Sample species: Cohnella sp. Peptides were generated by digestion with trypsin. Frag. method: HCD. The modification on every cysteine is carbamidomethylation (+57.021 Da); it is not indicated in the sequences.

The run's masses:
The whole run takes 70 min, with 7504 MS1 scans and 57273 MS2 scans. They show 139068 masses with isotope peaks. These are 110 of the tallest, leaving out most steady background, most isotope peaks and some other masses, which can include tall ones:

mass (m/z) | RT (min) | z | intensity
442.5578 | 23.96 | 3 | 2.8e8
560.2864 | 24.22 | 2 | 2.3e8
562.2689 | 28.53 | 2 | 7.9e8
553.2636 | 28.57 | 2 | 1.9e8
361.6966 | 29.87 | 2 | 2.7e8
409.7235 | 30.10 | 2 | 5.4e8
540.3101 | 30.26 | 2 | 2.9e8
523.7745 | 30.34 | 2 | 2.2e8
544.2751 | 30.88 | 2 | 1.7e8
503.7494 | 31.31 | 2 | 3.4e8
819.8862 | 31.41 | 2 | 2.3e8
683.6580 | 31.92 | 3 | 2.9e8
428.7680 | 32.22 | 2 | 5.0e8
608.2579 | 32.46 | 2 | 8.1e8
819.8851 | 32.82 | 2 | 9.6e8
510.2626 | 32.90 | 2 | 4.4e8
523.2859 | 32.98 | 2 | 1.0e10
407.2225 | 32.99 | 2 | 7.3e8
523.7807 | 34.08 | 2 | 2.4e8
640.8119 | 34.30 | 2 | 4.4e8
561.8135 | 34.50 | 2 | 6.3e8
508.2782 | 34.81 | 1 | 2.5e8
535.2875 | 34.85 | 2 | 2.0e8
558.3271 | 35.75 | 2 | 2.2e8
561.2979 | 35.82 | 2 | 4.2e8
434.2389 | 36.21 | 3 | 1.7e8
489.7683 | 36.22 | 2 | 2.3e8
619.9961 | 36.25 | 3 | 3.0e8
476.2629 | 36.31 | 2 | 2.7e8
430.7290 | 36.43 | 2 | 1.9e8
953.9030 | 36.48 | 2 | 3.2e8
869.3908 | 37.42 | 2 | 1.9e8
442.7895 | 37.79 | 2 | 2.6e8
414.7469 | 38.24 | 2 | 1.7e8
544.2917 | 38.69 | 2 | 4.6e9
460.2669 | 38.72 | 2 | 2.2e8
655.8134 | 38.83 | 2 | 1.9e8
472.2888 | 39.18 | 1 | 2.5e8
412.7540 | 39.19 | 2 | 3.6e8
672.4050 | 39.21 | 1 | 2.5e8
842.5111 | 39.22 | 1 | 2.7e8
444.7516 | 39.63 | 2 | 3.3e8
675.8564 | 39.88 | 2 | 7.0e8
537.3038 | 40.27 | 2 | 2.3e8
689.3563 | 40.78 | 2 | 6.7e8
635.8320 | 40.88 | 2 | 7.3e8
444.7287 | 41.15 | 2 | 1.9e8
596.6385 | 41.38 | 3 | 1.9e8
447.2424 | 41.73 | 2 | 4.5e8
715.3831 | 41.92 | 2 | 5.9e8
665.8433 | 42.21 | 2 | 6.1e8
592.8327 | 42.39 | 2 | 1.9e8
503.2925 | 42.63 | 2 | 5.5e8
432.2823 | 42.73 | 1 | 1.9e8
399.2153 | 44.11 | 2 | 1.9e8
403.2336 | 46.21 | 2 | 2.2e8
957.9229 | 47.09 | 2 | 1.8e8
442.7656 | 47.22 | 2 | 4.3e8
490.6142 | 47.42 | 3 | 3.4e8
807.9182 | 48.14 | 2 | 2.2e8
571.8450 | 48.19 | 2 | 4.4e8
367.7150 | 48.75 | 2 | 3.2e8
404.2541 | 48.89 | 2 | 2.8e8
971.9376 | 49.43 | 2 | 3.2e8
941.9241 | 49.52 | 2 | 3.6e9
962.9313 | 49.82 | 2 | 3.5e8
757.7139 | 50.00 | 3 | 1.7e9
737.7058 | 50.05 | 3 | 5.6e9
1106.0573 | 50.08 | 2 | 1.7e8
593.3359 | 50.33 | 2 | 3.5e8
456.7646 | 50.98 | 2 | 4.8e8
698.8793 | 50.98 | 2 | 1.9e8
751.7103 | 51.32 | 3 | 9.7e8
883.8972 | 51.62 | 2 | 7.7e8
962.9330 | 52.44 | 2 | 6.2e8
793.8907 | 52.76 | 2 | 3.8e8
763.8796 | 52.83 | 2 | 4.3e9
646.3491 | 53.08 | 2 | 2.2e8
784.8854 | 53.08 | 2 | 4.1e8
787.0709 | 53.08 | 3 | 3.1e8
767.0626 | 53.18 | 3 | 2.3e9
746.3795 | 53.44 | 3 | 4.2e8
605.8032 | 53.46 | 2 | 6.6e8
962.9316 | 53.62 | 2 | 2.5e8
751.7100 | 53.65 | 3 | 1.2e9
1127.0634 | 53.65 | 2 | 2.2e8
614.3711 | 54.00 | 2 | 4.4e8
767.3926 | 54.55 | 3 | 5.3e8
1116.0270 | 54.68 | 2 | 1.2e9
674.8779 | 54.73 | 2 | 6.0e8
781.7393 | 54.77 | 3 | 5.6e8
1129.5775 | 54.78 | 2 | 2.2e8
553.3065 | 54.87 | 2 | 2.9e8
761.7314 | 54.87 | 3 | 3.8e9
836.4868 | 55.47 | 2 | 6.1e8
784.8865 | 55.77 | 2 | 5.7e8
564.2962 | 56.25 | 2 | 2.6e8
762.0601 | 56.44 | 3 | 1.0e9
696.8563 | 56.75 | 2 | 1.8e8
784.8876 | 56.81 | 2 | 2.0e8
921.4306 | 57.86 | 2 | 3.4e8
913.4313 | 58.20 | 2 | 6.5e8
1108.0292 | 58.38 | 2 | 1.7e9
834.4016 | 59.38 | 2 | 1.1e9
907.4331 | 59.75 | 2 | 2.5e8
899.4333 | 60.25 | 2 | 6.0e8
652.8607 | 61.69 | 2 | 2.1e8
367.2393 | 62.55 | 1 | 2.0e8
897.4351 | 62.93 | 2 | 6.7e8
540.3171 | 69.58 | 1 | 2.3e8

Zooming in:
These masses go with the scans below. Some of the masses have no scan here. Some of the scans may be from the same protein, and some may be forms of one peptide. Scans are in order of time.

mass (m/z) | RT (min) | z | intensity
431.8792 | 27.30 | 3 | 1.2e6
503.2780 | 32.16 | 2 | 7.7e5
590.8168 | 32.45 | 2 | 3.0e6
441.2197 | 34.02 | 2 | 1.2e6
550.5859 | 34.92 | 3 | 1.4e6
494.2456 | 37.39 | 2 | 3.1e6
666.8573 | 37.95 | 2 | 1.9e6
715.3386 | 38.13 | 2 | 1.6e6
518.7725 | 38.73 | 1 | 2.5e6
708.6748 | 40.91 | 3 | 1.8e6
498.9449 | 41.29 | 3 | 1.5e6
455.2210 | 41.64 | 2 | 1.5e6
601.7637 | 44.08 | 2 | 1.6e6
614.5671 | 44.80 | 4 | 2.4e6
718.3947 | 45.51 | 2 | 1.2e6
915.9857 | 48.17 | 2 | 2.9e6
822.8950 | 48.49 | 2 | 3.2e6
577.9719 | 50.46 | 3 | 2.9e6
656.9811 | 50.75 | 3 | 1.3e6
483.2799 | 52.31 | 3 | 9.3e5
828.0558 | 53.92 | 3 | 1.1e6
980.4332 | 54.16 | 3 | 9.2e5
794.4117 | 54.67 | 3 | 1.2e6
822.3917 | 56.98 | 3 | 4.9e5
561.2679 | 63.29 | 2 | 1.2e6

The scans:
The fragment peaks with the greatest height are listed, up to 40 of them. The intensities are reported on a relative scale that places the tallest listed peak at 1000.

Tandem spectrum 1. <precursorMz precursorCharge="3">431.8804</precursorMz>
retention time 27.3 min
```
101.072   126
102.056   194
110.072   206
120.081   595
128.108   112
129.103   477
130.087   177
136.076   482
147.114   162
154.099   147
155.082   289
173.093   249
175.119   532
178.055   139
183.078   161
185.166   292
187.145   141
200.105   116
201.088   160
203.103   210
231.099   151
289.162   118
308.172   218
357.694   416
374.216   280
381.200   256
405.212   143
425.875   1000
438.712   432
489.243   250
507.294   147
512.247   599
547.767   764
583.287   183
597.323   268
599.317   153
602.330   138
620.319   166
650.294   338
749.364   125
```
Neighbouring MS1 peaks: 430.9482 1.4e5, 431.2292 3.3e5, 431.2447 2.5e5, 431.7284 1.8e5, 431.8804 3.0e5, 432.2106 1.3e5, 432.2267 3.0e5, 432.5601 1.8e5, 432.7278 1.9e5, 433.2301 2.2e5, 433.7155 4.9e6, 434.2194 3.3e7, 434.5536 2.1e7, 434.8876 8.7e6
Candidates: {"QAAFDRAETER": "99%"}
Protein: Phenylalanine--tRNA ligase alpha subunit (pheS, A0ABT6TCX2, Cohnella hashimotonis)
Peak assignments: precursor-18(3+) 425.875, y9(2+) 547.767, y8(2+) 512.247, imm F 120.081, y1 175.119, y7(2+) 438.712, y6(2+) 381.200, internal AE-28 173.093, internal ET-28 203.103, imm E 102.056, y10(2+) 583.287, b2-17 183.078, internal AE 201.088, internal ET 231.099, y3 405.212, a1 101.072, b2 200.105

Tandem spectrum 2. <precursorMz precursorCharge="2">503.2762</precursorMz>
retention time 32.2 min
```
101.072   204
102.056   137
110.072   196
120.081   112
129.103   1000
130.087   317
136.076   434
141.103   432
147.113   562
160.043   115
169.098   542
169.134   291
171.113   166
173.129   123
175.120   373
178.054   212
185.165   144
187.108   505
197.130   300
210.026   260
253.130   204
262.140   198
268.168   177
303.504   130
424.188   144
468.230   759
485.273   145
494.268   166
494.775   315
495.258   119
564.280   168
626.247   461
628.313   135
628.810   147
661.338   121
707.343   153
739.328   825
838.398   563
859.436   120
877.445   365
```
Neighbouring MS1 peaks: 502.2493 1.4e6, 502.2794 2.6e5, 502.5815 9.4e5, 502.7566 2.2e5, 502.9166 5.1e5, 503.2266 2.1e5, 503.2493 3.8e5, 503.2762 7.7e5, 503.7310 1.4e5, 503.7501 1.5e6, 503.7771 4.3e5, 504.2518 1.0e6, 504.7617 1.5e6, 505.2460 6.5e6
Candidates: {"KGIMSNIDK": "99%"}
Protein: Sporulation protein YhbH (yhbH, A0ABT6TD60, Cohnella hashimotonis)
Peak assignments: y1-18 129.103, y1 147.113, b2-17 169.098, y8 877.445, y1-17 130.087, y2 262.140, precursor-18(2+) 494.268, y6 707.343, b8 859.436

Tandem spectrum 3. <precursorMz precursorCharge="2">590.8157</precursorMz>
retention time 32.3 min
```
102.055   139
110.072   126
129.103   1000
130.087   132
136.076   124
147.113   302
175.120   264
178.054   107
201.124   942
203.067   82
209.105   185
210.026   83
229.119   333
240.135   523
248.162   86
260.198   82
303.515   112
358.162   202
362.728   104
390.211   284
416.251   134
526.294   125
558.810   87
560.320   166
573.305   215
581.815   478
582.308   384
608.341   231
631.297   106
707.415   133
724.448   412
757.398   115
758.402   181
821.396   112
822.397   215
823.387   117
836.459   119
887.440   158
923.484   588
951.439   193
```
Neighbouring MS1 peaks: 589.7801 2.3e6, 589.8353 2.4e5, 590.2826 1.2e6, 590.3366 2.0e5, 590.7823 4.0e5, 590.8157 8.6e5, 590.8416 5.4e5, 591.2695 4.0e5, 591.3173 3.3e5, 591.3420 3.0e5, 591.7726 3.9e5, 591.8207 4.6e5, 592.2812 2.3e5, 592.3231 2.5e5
Candidates: {"EKSEVYNALK": "99%"}
Protein: Sporulation protein YhbH (yhbH, A0ABT6TD60, Cohnella hashimotonis)
Peak assignments: y1-18 129.103, y8 923.484, b2-18 240.135, precursor-18(2+) 581.815, precursor-17(2+) 582.308, y1 147.113, y5 608.341, a1 102.055, y6 707.415, y1-17 130.087, y9(2+) 526.294, imm Y 136.076, y7 836.459, y2 260.198

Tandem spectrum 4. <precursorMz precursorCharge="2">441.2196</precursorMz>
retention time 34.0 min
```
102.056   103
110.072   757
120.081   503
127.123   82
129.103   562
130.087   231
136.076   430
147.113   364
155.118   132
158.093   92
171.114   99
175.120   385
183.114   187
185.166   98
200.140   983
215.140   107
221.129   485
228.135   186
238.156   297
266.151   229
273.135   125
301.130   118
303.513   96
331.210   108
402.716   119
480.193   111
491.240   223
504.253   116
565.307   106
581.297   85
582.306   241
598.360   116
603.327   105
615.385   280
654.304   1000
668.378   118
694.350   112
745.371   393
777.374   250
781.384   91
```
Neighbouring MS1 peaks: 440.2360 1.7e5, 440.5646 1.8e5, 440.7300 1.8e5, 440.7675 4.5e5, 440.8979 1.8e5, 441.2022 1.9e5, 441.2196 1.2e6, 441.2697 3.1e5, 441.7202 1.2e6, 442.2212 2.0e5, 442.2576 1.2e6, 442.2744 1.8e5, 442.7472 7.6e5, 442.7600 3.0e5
Candidates: {"NIYCVGR": "95%"}
Protein: 2-keto-4-pentenoate hydratase/2-oxohepta-3-ene-1,7-dioic acid hydratase in catechol pathway (DFP98_106217, A0A3D9KDH8, Cohnella phaseoli)
Peak assignments: y5 654.304, a2 200.140, imm Y 136.076, y1 175.120, y4 491.240, b2 228.135, internal YCVG 480.193, y3 331.210, y1-17 158.093

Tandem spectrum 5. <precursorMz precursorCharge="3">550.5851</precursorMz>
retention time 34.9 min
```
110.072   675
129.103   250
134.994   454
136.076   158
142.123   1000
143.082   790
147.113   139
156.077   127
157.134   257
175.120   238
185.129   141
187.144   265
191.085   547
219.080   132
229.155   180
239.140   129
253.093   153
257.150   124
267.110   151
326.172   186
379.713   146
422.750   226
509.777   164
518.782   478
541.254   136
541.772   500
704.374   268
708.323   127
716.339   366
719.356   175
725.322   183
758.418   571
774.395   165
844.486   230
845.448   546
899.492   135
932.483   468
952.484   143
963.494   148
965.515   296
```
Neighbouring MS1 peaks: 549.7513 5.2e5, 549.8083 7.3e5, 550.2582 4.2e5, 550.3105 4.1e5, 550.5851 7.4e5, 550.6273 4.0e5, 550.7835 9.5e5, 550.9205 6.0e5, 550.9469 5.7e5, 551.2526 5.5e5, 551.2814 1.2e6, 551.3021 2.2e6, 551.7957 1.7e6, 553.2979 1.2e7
Candidates: {"SMDEYHIVYNHNK": "45%"}
Protein: Sporulation protein YhbH (yhbH, A0ABT6TD60, Cohnella hashimotonis), if the peptide is right
Peak assignments: imm H 110.072, a2 191.085, y11(2+) 716.339, y1-18 129.103, y6 774.395, imm Y 136.076, y1 147.113, b2 219.080

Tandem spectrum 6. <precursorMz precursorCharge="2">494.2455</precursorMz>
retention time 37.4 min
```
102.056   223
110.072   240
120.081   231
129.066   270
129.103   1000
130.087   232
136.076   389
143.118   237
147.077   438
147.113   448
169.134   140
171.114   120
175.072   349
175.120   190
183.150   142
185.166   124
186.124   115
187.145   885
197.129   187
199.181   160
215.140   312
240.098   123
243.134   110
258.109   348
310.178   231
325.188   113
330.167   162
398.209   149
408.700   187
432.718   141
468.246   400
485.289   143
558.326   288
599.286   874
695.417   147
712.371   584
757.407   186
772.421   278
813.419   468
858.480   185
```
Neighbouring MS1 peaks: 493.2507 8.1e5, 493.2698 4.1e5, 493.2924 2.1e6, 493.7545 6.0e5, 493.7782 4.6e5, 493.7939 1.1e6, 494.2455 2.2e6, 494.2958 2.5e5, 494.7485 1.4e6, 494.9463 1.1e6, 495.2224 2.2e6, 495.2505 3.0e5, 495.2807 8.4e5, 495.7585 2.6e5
Candidates: {"SSTLMSAYK": "99%"}
Protein: Sporulation protein YhbH (yhbH, A0ABT6TD60, Cohnella hashimotonis)
Peak assignments: y1-18 129.103, internal TL-28 187.145, y5 599.286, y6 712.371, y7 813.419, y1 147.113, a2 147.077, y4 468.246, imm Y 136.076, b2 175.072, b3-18 258.109, internal TL 215.140, y1-17 130.087, y2 310.178, internal TL-18 197.129, y7-18(2+) 398.209

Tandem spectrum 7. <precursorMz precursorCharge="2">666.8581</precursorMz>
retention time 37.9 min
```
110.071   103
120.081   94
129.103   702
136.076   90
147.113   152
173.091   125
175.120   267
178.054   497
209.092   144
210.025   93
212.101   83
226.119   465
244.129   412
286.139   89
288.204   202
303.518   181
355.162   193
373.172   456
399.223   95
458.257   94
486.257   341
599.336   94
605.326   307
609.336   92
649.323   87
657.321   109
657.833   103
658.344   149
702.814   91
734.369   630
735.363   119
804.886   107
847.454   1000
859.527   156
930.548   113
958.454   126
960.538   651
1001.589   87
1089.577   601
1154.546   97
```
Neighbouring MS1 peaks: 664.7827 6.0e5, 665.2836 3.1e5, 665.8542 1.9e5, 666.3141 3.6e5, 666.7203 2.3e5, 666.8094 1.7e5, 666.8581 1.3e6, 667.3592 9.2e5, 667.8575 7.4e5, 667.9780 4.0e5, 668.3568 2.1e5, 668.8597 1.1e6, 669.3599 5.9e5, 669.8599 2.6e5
Candidates: {"DKEIIESTEIR": "99%"}
Protein: Sporulation protein YhbH (yhbH, A0ABT6TD60, Cohnella hashimotonis)
Peak assignments: y7 847.454, y8 960.538, y6 734.369, y9 1089.577, b2-18 226.119, b3 373.172, b2 244.129, b4 486.257, y5 605.326, y1 175.120, y2 288.204, b3-18 355.162, precursor-17(2+) 658.344, b5 599.336, y10(2+) 609.336

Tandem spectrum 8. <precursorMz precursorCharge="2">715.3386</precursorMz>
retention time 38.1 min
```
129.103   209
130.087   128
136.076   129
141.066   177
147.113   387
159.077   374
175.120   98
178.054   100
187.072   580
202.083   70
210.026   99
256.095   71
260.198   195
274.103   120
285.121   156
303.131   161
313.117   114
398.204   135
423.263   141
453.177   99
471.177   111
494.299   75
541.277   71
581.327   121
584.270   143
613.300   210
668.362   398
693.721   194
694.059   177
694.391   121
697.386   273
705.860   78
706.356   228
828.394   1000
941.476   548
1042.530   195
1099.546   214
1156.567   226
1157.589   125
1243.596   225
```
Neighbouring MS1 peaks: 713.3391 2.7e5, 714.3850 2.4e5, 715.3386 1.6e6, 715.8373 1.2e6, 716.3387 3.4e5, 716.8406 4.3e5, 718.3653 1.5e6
Candidates: {"GESGGTICSSAYIK": "99%"}
Protein: Sporulation protein YhbH (yhbH, A0ABT6TD60, Cohnella hashimotonis)
Peak assignments: y7 828.394, b2 187.072, y8 941.476, y6 668.362, y1 147.113, a2 159.077, y11 1156.567, y12 1243.596, y10 1099.546, y12-18(2+) 613.300, y1-18 129.103, y9 1042.530, y2 260.198, internal SGGT 303.131, b7-18 584.270, y3 423.263, imm Y 136.076, y1-17 130.087, y5 581.327, b3 274.103, b4-18 313.117, y4 494.299, y10-18(2+) 541.277, b3-18 256.095, internal SGG 202.083

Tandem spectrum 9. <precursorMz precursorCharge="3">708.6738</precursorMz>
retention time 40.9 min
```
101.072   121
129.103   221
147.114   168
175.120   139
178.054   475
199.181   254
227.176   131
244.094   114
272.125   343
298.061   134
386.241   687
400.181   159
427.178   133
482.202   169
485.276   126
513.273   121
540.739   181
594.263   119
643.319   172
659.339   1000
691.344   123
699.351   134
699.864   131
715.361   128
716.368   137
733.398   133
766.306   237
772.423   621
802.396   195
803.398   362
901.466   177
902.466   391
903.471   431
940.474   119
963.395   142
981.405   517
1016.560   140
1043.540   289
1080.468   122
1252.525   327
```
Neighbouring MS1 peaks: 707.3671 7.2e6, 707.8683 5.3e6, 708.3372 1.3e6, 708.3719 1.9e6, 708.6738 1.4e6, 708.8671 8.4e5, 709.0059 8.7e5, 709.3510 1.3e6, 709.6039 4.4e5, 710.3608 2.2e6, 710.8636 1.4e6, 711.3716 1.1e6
Candidates: {"HVGQGDGDSQVGDVLGTDPAAK selected as M+1": "90%"}
Protein: Sporulation protein YhbH (yhbH, A0ABT6TD60, Cohnella hashimotonis)
Peak assignments: y7 659.339, y4 386.241, y8 772.423, b10 981.405, internal VGD 272.125, b13 1252.525, y11 1043.540, y1-18 129.103, b11(2+) 540.739, b10-18(2+) 482.202, y1 147.114, internal QVGD 400.181, b10-18 963.395, b9(2+) 427.178, b11 1080.468, y11-18(2+) 513.273, imm Q 101.072, b6 594.263

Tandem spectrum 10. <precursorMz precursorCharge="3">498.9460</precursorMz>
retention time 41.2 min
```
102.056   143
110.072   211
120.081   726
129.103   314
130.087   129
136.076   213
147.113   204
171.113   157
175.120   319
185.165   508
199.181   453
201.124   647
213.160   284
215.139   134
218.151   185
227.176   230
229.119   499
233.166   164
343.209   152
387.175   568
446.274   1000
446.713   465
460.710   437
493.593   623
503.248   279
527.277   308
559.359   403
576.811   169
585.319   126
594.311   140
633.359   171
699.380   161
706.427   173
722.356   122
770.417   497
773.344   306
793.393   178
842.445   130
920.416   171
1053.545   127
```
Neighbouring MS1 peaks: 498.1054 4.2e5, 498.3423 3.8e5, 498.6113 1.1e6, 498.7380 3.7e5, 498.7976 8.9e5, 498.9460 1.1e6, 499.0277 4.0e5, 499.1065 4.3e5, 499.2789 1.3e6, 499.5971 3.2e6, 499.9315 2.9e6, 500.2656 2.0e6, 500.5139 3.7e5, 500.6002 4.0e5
Candidates: {"VEIVFIAHHTEAK selected as M+1": "99%"}
Protein: Sporulation protein YhbH (yhbH, A0ABT6TD60, Cohnella hashimotonis)
Peak assignments: imm F 120.081, a2 201.124, b2 229.119, y1-18 129.103, y9(2+) 527.277, imm H 110.072, y1 147.113, y2 218.151, y7 793.393, y11(2+) 633.359, y10(2+) 576.811, imm E 102.056, y1-17 130.087, y9 1053.545, y6 722.356

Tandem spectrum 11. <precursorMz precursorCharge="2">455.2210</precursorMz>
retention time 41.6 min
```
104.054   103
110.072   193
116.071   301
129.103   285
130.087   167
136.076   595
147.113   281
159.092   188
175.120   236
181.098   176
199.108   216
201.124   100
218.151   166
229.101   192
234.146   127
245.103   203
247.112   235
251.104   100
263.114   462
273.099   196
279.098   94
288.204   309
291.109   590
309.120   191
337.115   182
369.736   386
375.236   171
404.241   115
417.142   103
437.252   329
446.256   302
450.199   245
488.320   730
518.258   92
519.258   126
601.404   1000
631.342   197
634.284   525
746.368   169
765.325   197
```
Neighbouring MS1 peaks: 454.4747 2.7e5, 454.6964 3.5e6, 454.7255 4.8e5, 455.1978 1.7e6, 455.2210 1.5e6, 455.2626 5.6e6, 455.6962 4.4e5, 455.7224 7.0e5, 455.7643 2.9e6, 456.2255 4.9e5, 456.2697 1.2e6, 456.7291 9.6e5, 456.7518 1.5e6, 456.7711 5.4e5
Candidates: {"YDIDDIR": "98%"}
Protein: Phenylalanine--tRNA ligase alpha subunit (pheS, A0ABT6TCX2, Cohnella hashimotonis)
Peak assignments: imm Y 136.076, y2 288.204, y1 175.120, y5 631.342, y6 746.368, a2 251.104, b2 279.098, y4 518.258

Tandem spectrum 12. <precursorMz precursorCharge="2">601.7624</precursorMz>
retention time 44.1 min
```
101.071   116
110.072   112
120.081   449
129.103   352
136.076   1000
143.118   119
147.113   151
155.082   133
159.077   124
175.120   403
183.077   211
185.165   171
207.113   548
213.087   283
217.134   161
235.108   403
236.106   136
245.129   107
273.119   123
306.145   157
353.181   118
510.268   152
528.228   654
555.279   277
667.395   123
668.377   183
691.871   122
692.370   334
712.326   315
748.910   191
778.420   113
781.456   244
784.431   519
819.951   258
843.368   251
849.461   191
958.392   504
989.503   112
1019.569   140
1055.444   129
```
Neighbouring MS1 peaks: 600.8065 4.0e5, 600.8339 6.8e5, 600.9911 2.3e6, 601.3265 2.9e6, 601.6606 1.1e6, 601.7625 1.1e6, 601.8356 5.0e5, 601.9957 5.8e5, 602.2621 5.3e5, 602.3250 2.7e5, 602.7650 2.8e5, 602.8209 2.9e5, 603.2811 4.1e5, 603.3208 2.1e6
Candidates: {"FPDMSDAYTR": "99%"}
Protein: Purine nucleoside phosphorylase (KB449_10605, A0ABT6TF25, Cohnella hashimotonis)
Peak assignments: imm Y 136.076, y9(2+) 528.228, internal AY-28 207.113, y8 958.392, imm F 120.081, y1 175.120, internal AY 235.108, y6 712.326, internal PD 213.087, y7 843.368, a2 217.134, y4 510.268, y9 1055.444, b2 245.129

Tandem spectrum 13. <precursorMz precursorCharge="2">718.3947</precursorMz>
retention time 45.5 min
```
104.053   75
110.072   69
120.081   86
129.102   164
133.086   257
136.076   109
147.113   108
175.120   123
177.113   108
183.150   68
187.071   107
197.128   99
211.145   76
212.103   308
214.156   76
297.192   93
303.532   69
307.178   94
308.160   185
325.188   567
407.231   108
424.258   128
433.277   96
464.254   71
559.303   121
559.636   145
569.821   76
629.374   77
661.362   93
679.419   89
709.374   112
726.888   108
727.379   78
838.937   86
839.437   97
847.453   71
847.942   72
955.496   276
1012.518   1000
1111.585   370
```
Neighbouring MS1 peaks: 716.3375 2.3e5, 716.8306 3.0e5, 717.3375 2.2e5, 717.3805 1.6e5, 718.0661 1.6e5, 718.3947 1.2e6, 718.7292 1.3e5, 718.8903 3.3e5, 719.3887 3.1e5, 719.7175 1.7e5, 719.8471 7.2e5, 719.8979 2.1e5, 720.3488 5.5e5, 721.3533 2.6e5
Candidates: {"NPLVGPNDNALGVR": "90%"}
Protein: Purine nucleoside phosphorylase (KB449_10605, A0ABT6TF25, Cohnella hashimotonis)
Peak assignments: y10 1012.518, b3 325.188, y11 1111.585, b2 212.103, y9 955.496, b3-17 308.160, b4 424.258, y1 175.120, b4-17 407.231, b3-18 307.178, a3 297.192, y13(2+) 661.362, y7-17 727.379, y6 629.374, internal PL 211.145, b5-17 464.254, internal PL-28 183.150

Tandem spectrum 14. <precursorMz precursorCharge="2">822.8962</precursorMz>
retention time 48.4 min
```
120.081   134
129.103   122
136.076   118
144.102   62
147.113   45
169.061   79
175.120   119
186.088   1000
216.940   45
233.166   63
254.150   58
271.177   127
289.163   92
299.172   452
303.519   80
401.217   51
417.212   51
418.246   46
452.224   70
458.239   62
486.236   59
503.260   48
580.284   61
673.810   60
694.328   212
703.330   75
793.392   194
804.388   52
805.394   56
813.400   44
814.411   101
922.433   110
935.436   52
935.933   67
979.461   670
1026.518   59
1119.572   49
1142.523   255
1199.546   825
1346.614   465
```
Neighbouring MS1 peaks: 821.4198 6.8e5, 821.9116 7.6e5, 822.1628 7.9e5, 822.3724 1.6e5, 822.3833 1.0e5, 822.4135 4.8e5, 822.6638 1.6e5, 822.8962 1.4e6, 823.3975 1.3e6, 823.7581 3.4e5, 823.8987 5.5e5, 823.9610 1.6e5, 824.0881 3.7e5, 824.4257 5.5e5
Candidates: {"ANIFGYGEVNQYNR": "99%"}
Protein: Sporulation protein YhbH (yhbH, A0ABT6TD60, Cohnella hashimotonis)
Peak assignments: b2 186.088, y10 1199.546, y8 979.461, y11 1346.614, b3 299.172, y9 1142.523, y5 694.328, y6 793.392, imm F 120.081, a3 271.177, y1 175.120, imm Y 136.076, y7 922.433, y2 289.163, b2-17 169.061, y3 452.224, y4 580.284, y11(2+) 673.810, b5-17 486.236, b5 503.260

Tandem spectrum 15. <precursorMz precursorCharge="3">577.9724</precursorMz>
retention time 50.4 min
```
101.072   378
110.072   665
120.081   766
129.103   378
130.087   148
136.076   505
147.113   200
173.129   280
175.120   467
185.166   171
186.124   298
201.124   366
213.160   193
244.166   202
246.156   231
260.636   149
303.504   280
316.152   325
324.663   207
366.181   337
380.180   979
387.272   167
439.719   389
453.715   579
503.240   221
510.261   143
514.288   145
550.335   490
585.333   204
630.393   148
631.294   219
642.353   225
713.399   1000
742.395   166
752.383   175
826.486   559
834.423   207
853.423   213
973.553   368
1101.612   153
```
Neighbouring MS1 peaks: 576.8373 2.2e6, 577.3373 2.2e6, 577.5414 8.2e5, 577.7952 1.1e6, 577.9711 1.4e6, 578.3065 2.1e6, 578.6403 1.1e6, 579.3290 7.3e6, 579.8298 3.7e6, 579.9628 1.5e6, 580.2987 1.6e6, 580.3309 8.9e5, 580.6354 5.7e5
Candidates: {"HLDHQQFLYYVIR": "99%"}
Protein: Sporulation protein YhbH (yhbH, A0ABT6TD60, Cohnella hashimotonis)
Peak assignments: y5 713.399, b6(2+) 380.180, imm F 120.081, imm H 110.072, b7(2+) 453.715, y6 826.486, imm Y 136.076, y4 550.335, y1 175.120, imm Q 101.072, y7 973.553, b3 366.181, b5(2+) 316.152, b4 503.240, b5 631.294, internal VI 213.160, internal VI-28 185.166, y3 387.272, y8 1101.612, b8(2+) 510.261

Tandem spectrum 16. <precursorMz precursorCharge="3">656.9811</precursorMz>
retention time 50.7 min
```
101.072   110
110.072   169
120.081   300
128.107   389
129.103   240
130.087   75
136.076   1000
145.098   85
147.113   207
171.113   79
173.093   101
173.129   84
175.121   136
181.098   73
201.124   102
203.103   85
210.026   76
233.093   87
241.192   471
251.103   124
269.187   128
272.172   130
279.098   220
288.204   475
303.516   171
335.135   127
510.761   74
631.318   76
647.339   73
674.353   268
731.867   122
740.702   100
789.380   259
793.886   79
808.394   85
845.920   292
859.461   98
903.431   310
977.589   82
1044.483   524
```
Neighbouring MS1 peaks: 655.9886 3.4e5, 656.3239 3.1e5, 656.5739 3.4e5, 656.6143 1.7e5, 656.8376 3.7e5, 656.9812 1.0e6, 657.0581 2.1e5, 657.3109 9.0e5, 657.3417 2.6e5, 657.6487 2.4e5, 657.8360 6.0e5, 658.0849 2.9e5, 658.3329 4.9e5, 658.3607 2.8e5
Compared with scan 11, this peptide measures about 1059.49 Da heavier. Recurring here: that scan's b2, y1 and y2.
Candidates: {"YDIDDIRHFYNNDLR": "99%"}
Protein: Phenylalanine--tRNA ligase alpha subunit (pheS, A0ABT6TCX2, Cohnella hashimotonis)
Peak assignments: imm Y 136.076, y2 288.204, y14(2+) 903.431, imm F 120.081, y13(2+) 845.920, y10(2+) 674.353, y12(2+) 789.380, b2 279.098, imm H 110.072, y1 175.121, a2 251.103, y11(2+) 731.867, y5 631.318

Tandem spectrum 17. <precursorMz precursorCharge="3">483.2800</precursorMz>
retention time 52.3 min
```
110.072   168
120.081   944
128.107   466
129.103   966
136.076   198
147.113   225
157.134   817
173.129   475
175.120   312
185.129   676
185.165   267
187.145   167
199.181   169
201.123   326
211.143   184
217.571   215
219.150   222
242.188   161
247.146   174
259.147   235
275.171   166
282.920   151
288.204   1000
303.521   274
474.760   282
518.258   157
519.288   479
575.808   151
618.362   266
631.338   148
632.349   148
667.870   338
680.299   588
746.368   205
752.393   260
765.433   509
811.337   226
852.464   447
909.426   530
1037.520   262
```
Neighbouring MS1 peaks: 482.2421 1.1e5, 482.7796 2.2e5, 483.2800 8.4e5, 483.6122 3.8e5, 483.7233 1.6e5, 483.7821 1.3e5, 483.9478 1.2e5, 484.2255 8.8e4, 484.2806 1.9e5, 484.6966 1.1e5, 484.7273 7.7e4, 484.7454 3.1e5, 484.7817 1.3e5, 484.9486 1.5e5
Compared with scan 11, the neutral mass is about 538.39 Da heavier. Recurring here: scan 11's y1, y2, y4, y5 and y6.
Candidates: {"IALLKYDIDDIR": "99%"}
Protein: Phenylalanine--tRNA ligase alpha subunit (pheS, A0ABT6TCX2, Cohnella hashimotonis)
Peak assignments: y2 288.204, a2 157.134, b2 185.129, y7 909.426, y11(2+) 667.870, y1 175.120, y8 1037.520, y6 746.368, imm Y 136.076, y4 518.258, y9(2+) 575.808, y5 631.338, y10(2+) 632.349

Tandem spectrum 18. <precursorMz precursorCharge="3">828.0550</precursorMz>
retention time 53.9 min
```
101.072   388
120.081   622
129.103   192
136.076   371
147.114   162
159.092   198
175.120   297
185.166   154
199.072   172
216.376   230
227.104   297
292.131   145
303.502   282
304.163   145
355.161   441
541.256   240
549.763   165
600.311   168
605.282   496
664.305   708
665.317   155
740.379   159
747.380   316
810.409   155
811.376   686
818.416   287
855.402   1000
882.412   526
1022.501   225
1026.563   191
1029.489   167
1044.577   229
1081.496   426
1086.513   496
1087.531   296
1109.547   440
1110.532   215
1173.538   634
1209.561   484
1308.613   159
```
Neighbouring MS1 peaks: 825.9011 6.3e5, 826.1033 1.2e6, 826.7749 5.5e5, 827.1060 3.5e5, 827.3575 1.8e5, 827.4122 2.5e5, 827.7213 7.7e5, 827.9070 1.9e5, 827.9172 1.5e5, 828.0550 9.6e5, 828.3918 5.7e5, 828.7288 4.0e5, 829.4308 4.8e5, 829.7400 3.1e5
Candidates: {"VLEHGGFDPEQVSGFAFGM(ox)GVER selected as M+1": "99%"}
Protein: Phenylalanine--tRNA ligase alpha subunit (pheS, A0ABT6TCX2, Cohnella hashimotonis)
Peak assignments: b8 855.402, y6 664.305, y7 811.376, y11 1173.538, imm F 120.081, y8 882.412, y10 1086.513, b11(2+) 605.282, b11 1209.561, internal PEQ 355.161, y11-64 1109.547, b10 1081.496, imm Q 101.072, y7-64 747.380, y1 175.120, internal PE 227.104, y8-64 818.416, b10(2+) 541.256, y6-64 600.311, y9 1029.489, b7 740.379, b12 1308.613, a2 185.166, internal SGF 292.131, y2 304.163

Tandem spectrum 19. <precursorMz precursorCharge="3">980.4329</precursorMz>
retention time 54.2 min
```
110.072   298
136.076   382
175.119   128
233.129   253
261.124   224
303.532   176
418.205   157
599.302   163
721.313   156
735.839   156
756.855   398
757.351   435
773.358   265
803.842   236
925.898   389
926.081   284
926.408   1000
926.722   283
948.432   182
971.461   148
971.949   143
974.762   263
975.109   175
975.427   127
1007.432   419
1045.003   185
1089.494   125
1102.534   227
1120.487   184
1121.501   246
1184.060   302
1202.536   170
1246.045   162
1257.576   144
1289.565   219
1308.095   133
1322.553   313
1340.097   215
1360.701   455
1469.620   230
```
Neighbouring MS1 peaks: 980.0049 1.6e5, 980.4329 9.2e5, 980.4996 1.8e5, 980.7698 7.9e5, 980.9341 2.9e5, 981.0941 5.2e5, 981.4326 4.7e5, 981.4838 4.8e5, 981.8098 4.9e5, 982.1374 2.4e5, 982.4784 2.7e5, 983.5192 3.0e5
Candidates: no peptide assigned

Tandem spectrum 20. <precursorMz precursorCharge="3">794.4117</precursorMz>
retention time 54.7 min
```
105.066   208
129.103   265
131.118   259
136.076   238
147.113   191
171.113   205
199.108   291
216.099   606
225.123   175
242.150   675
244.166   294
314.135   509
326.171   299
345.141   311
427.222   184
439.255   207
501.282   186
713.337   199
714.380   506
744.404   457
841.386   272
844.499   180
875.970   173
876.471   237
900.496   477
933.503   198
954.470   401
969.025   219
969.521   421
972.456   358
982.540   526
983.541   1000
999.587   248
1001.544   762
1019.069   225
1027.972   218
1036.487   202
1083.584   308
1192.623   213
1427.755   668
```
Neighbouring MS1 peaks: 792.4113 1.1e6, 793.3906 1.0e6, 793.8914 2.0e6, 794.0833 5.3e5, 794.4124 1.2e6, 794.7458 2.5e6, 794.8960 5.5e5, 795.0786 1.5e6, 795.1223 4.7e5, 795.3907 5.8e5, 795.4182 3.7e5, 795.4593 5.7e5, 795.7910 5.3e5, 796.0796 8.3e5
Candidates: {"IQCNPDLLPTDITGVSIYHPK": "90%"}
Protein: MoxR family ATPase (KB449_17210, A0ABT6TLA7, Cohnella hashimotonis)
Peak assignments: y9-18 983.541, y9 1001.544, b2 242.150, y13 1427.755, internal PTD 314.135, y13(2+) 714.380, y8 900.496, y6 744.404, b8 954.470, internal PDL 326.171, y2 244.166, internal PT 199.108, b7 841.386, y1-18 129.103, imm Y 136.076, y16-17(2+) 876.471, internal PDLL 439.255, internal PT-28 171.113, y17(2+) 933.503, y1 147.113, internal LPTD 427.222, b2-17 225.123, y16-18(2+) 875.970

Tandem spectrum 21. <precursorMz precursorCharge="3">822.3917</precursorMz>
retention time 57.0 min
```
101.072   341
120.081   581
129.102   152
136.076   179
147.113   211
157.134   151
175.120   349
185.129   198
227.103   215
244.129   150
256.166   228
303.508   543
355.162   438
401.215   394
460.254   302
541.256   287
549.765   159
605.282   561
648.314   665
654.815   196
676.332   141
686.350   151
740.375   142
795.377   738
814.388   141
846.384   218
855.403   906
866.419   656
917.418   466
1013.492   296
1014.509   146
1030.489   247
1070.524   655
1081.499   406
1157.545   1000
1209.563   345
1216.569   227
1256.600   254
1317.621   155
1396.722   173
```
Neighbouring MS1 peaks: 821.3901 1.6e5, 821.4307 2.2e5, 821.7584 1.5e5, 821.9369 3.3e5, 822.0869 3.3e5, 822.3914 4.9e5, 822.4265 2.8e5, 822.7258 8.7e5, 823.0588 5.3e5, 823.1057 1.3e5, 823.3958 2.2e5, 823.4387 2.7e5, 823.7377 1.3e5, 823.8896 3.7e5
Candidates: {"VLEHGGFDPEQVSGFAFGMGVER": "99%"}
Protein: Phenylalanine--tRNA ligase alpha subunit (pheS, A0ABT6TCX2, Cohnella hashimotonis)
Peak assignments: y11 1157.545, b8 855.403, y7 795.377, y6 648.314, y8 866.419, y10 1070.524, imm F 120.081, b11(2+) 605.282, internal PEQ 355.162, b10 1081.499, y1 175.120, b11 1209.563, imm Q 101.072, y4 460.254, y9 1013.492, b10(2+) 541.256, y12 1256.600, internal PE 227.103, b12(2+) 654.815, internal VSG 244.129, b7 740.375

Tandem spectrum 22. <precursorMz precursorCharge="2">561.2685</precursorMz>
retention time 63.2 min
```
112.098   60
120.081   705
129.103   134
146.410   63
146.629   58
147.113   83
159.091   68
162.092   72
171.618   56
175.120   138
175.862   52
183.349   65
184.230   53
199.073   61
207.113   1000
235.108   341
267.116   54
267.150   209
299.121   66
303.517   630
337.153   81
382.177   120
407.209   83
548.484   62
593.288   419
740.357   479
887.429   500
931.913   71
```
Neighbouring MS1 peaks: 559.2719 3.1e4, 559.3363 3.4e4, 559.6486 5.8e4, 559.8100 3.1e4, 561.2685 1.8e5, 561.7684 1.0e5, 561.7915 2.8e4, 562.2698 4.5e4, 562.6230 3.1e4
Candidates: {"SFFFWMTR": "98%"}
Protein: Sporulation protein YhbH (yhbH, A0ABT6TD60, Cohnella hashimotonis)
Peak assignments: a2 207.113, imm F 120.081, y6 887.429, y5 740.357, y4 593.288, b2 235.108, y1 175.120, b3 382.177, y3 407.209, imm W 159.091

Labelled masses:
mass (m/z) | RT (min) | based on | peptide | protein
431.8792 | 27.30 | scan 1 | QAAFDRAETER | pheS
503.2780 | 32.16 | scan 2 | KGIMSNIDK | yhbH
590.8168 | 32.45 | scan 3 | EKSEVYNALK | yhbH
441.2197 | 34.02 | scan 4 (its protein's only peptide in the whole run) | NIYCVGR | 2-keto-4-pentenoate hydratase/2-oxohepta-3-ene-1,7-dioic acid hydratase in catechol pathway (A0A3D9KDH8) (rests on one peptide)
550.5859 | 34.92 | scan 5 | SMDEYHIVYNHNK (only a guess) | yhbH, if the peptide is right
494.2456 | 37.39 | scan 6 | SSTLMSAYK | yhbH
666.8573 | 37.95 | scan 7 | DKEIIESTEIR | yhbH
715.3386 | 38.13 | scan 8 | GESGGTICSSAYIK | yhbH
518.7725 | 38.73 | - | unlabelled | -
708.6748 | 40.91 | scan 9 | HVGQGDGDSQVGDVLGTDPAAK selected as M+1 | yhbH
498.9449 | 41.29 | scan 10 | VEIVFIAHHTEAK selected as M+1 | yhbH
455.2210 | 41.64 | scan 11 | YDIDDIR | pheS
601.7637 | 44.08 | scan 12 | FPDMSDAYTR | Purine nucleoside phosphorylase (A0ABT6TF25)
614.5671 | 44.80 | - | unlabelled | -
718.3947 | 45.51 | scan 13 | NPLVGPNDNALGVR | Purine nucleoside phosphorylase (A0ABT6TF25)
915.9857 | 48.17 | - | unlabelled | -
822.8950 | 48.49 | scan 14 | ANIFGYGEVNQYNR | yhbH
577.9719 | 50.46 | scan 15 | HLDHQQFLYYVIR | yhbH
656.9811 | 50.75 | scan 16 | YDIDDIRHFYNNDLR | pheS
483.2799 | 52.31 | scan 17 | IALLKYDIDDIR | pheS
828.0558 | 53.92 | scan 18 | VLEHGGFDPEQVSGFAFGM(ox)GVER selected as M+1 | pheS
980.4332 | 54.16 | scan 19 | unlabelled | -
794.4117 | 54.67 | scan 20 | IQCNPDLLPTDITGVSIYHPK | MoxR family ATPase (A0ABT6TLA7)
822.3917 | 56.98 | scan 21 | VLEHGGFDPEQVSGFAFGMGVER | pheS
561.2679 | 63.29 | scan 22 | SFFFWMTR | yhbH

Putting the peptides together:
- Scans 1, 11, 16, 17, 18 and 21: 5 peptides of Phenylalanine--tRNA ligase alpha subunit (pheS, A0ABT6TCX2, Cohnella hashimotonis). These scans cover residues 76-86 and 294-336 of its 344 residues.
- Scans 2, 3, 6, 7, 8, 9, 10, 14, 15 and 22: 10 peptides of Sporulation protein YhbH (yhbH, A0ABT6TD60, Cohnella hashimotonis). These scans cover residues 77-98, 140-150, 157-165, 229-236, 245-257, 268-281 and 326-371 of its 381 residues. Scan 5 may belong here too.
- Scans 12 and 13: 2 peptides of Purine nucleoside phosphorylase (KB449_10605, A0ABT6TF25, Cohnella hashimotonis). These scans cover residues 141-164 of its 274 residues.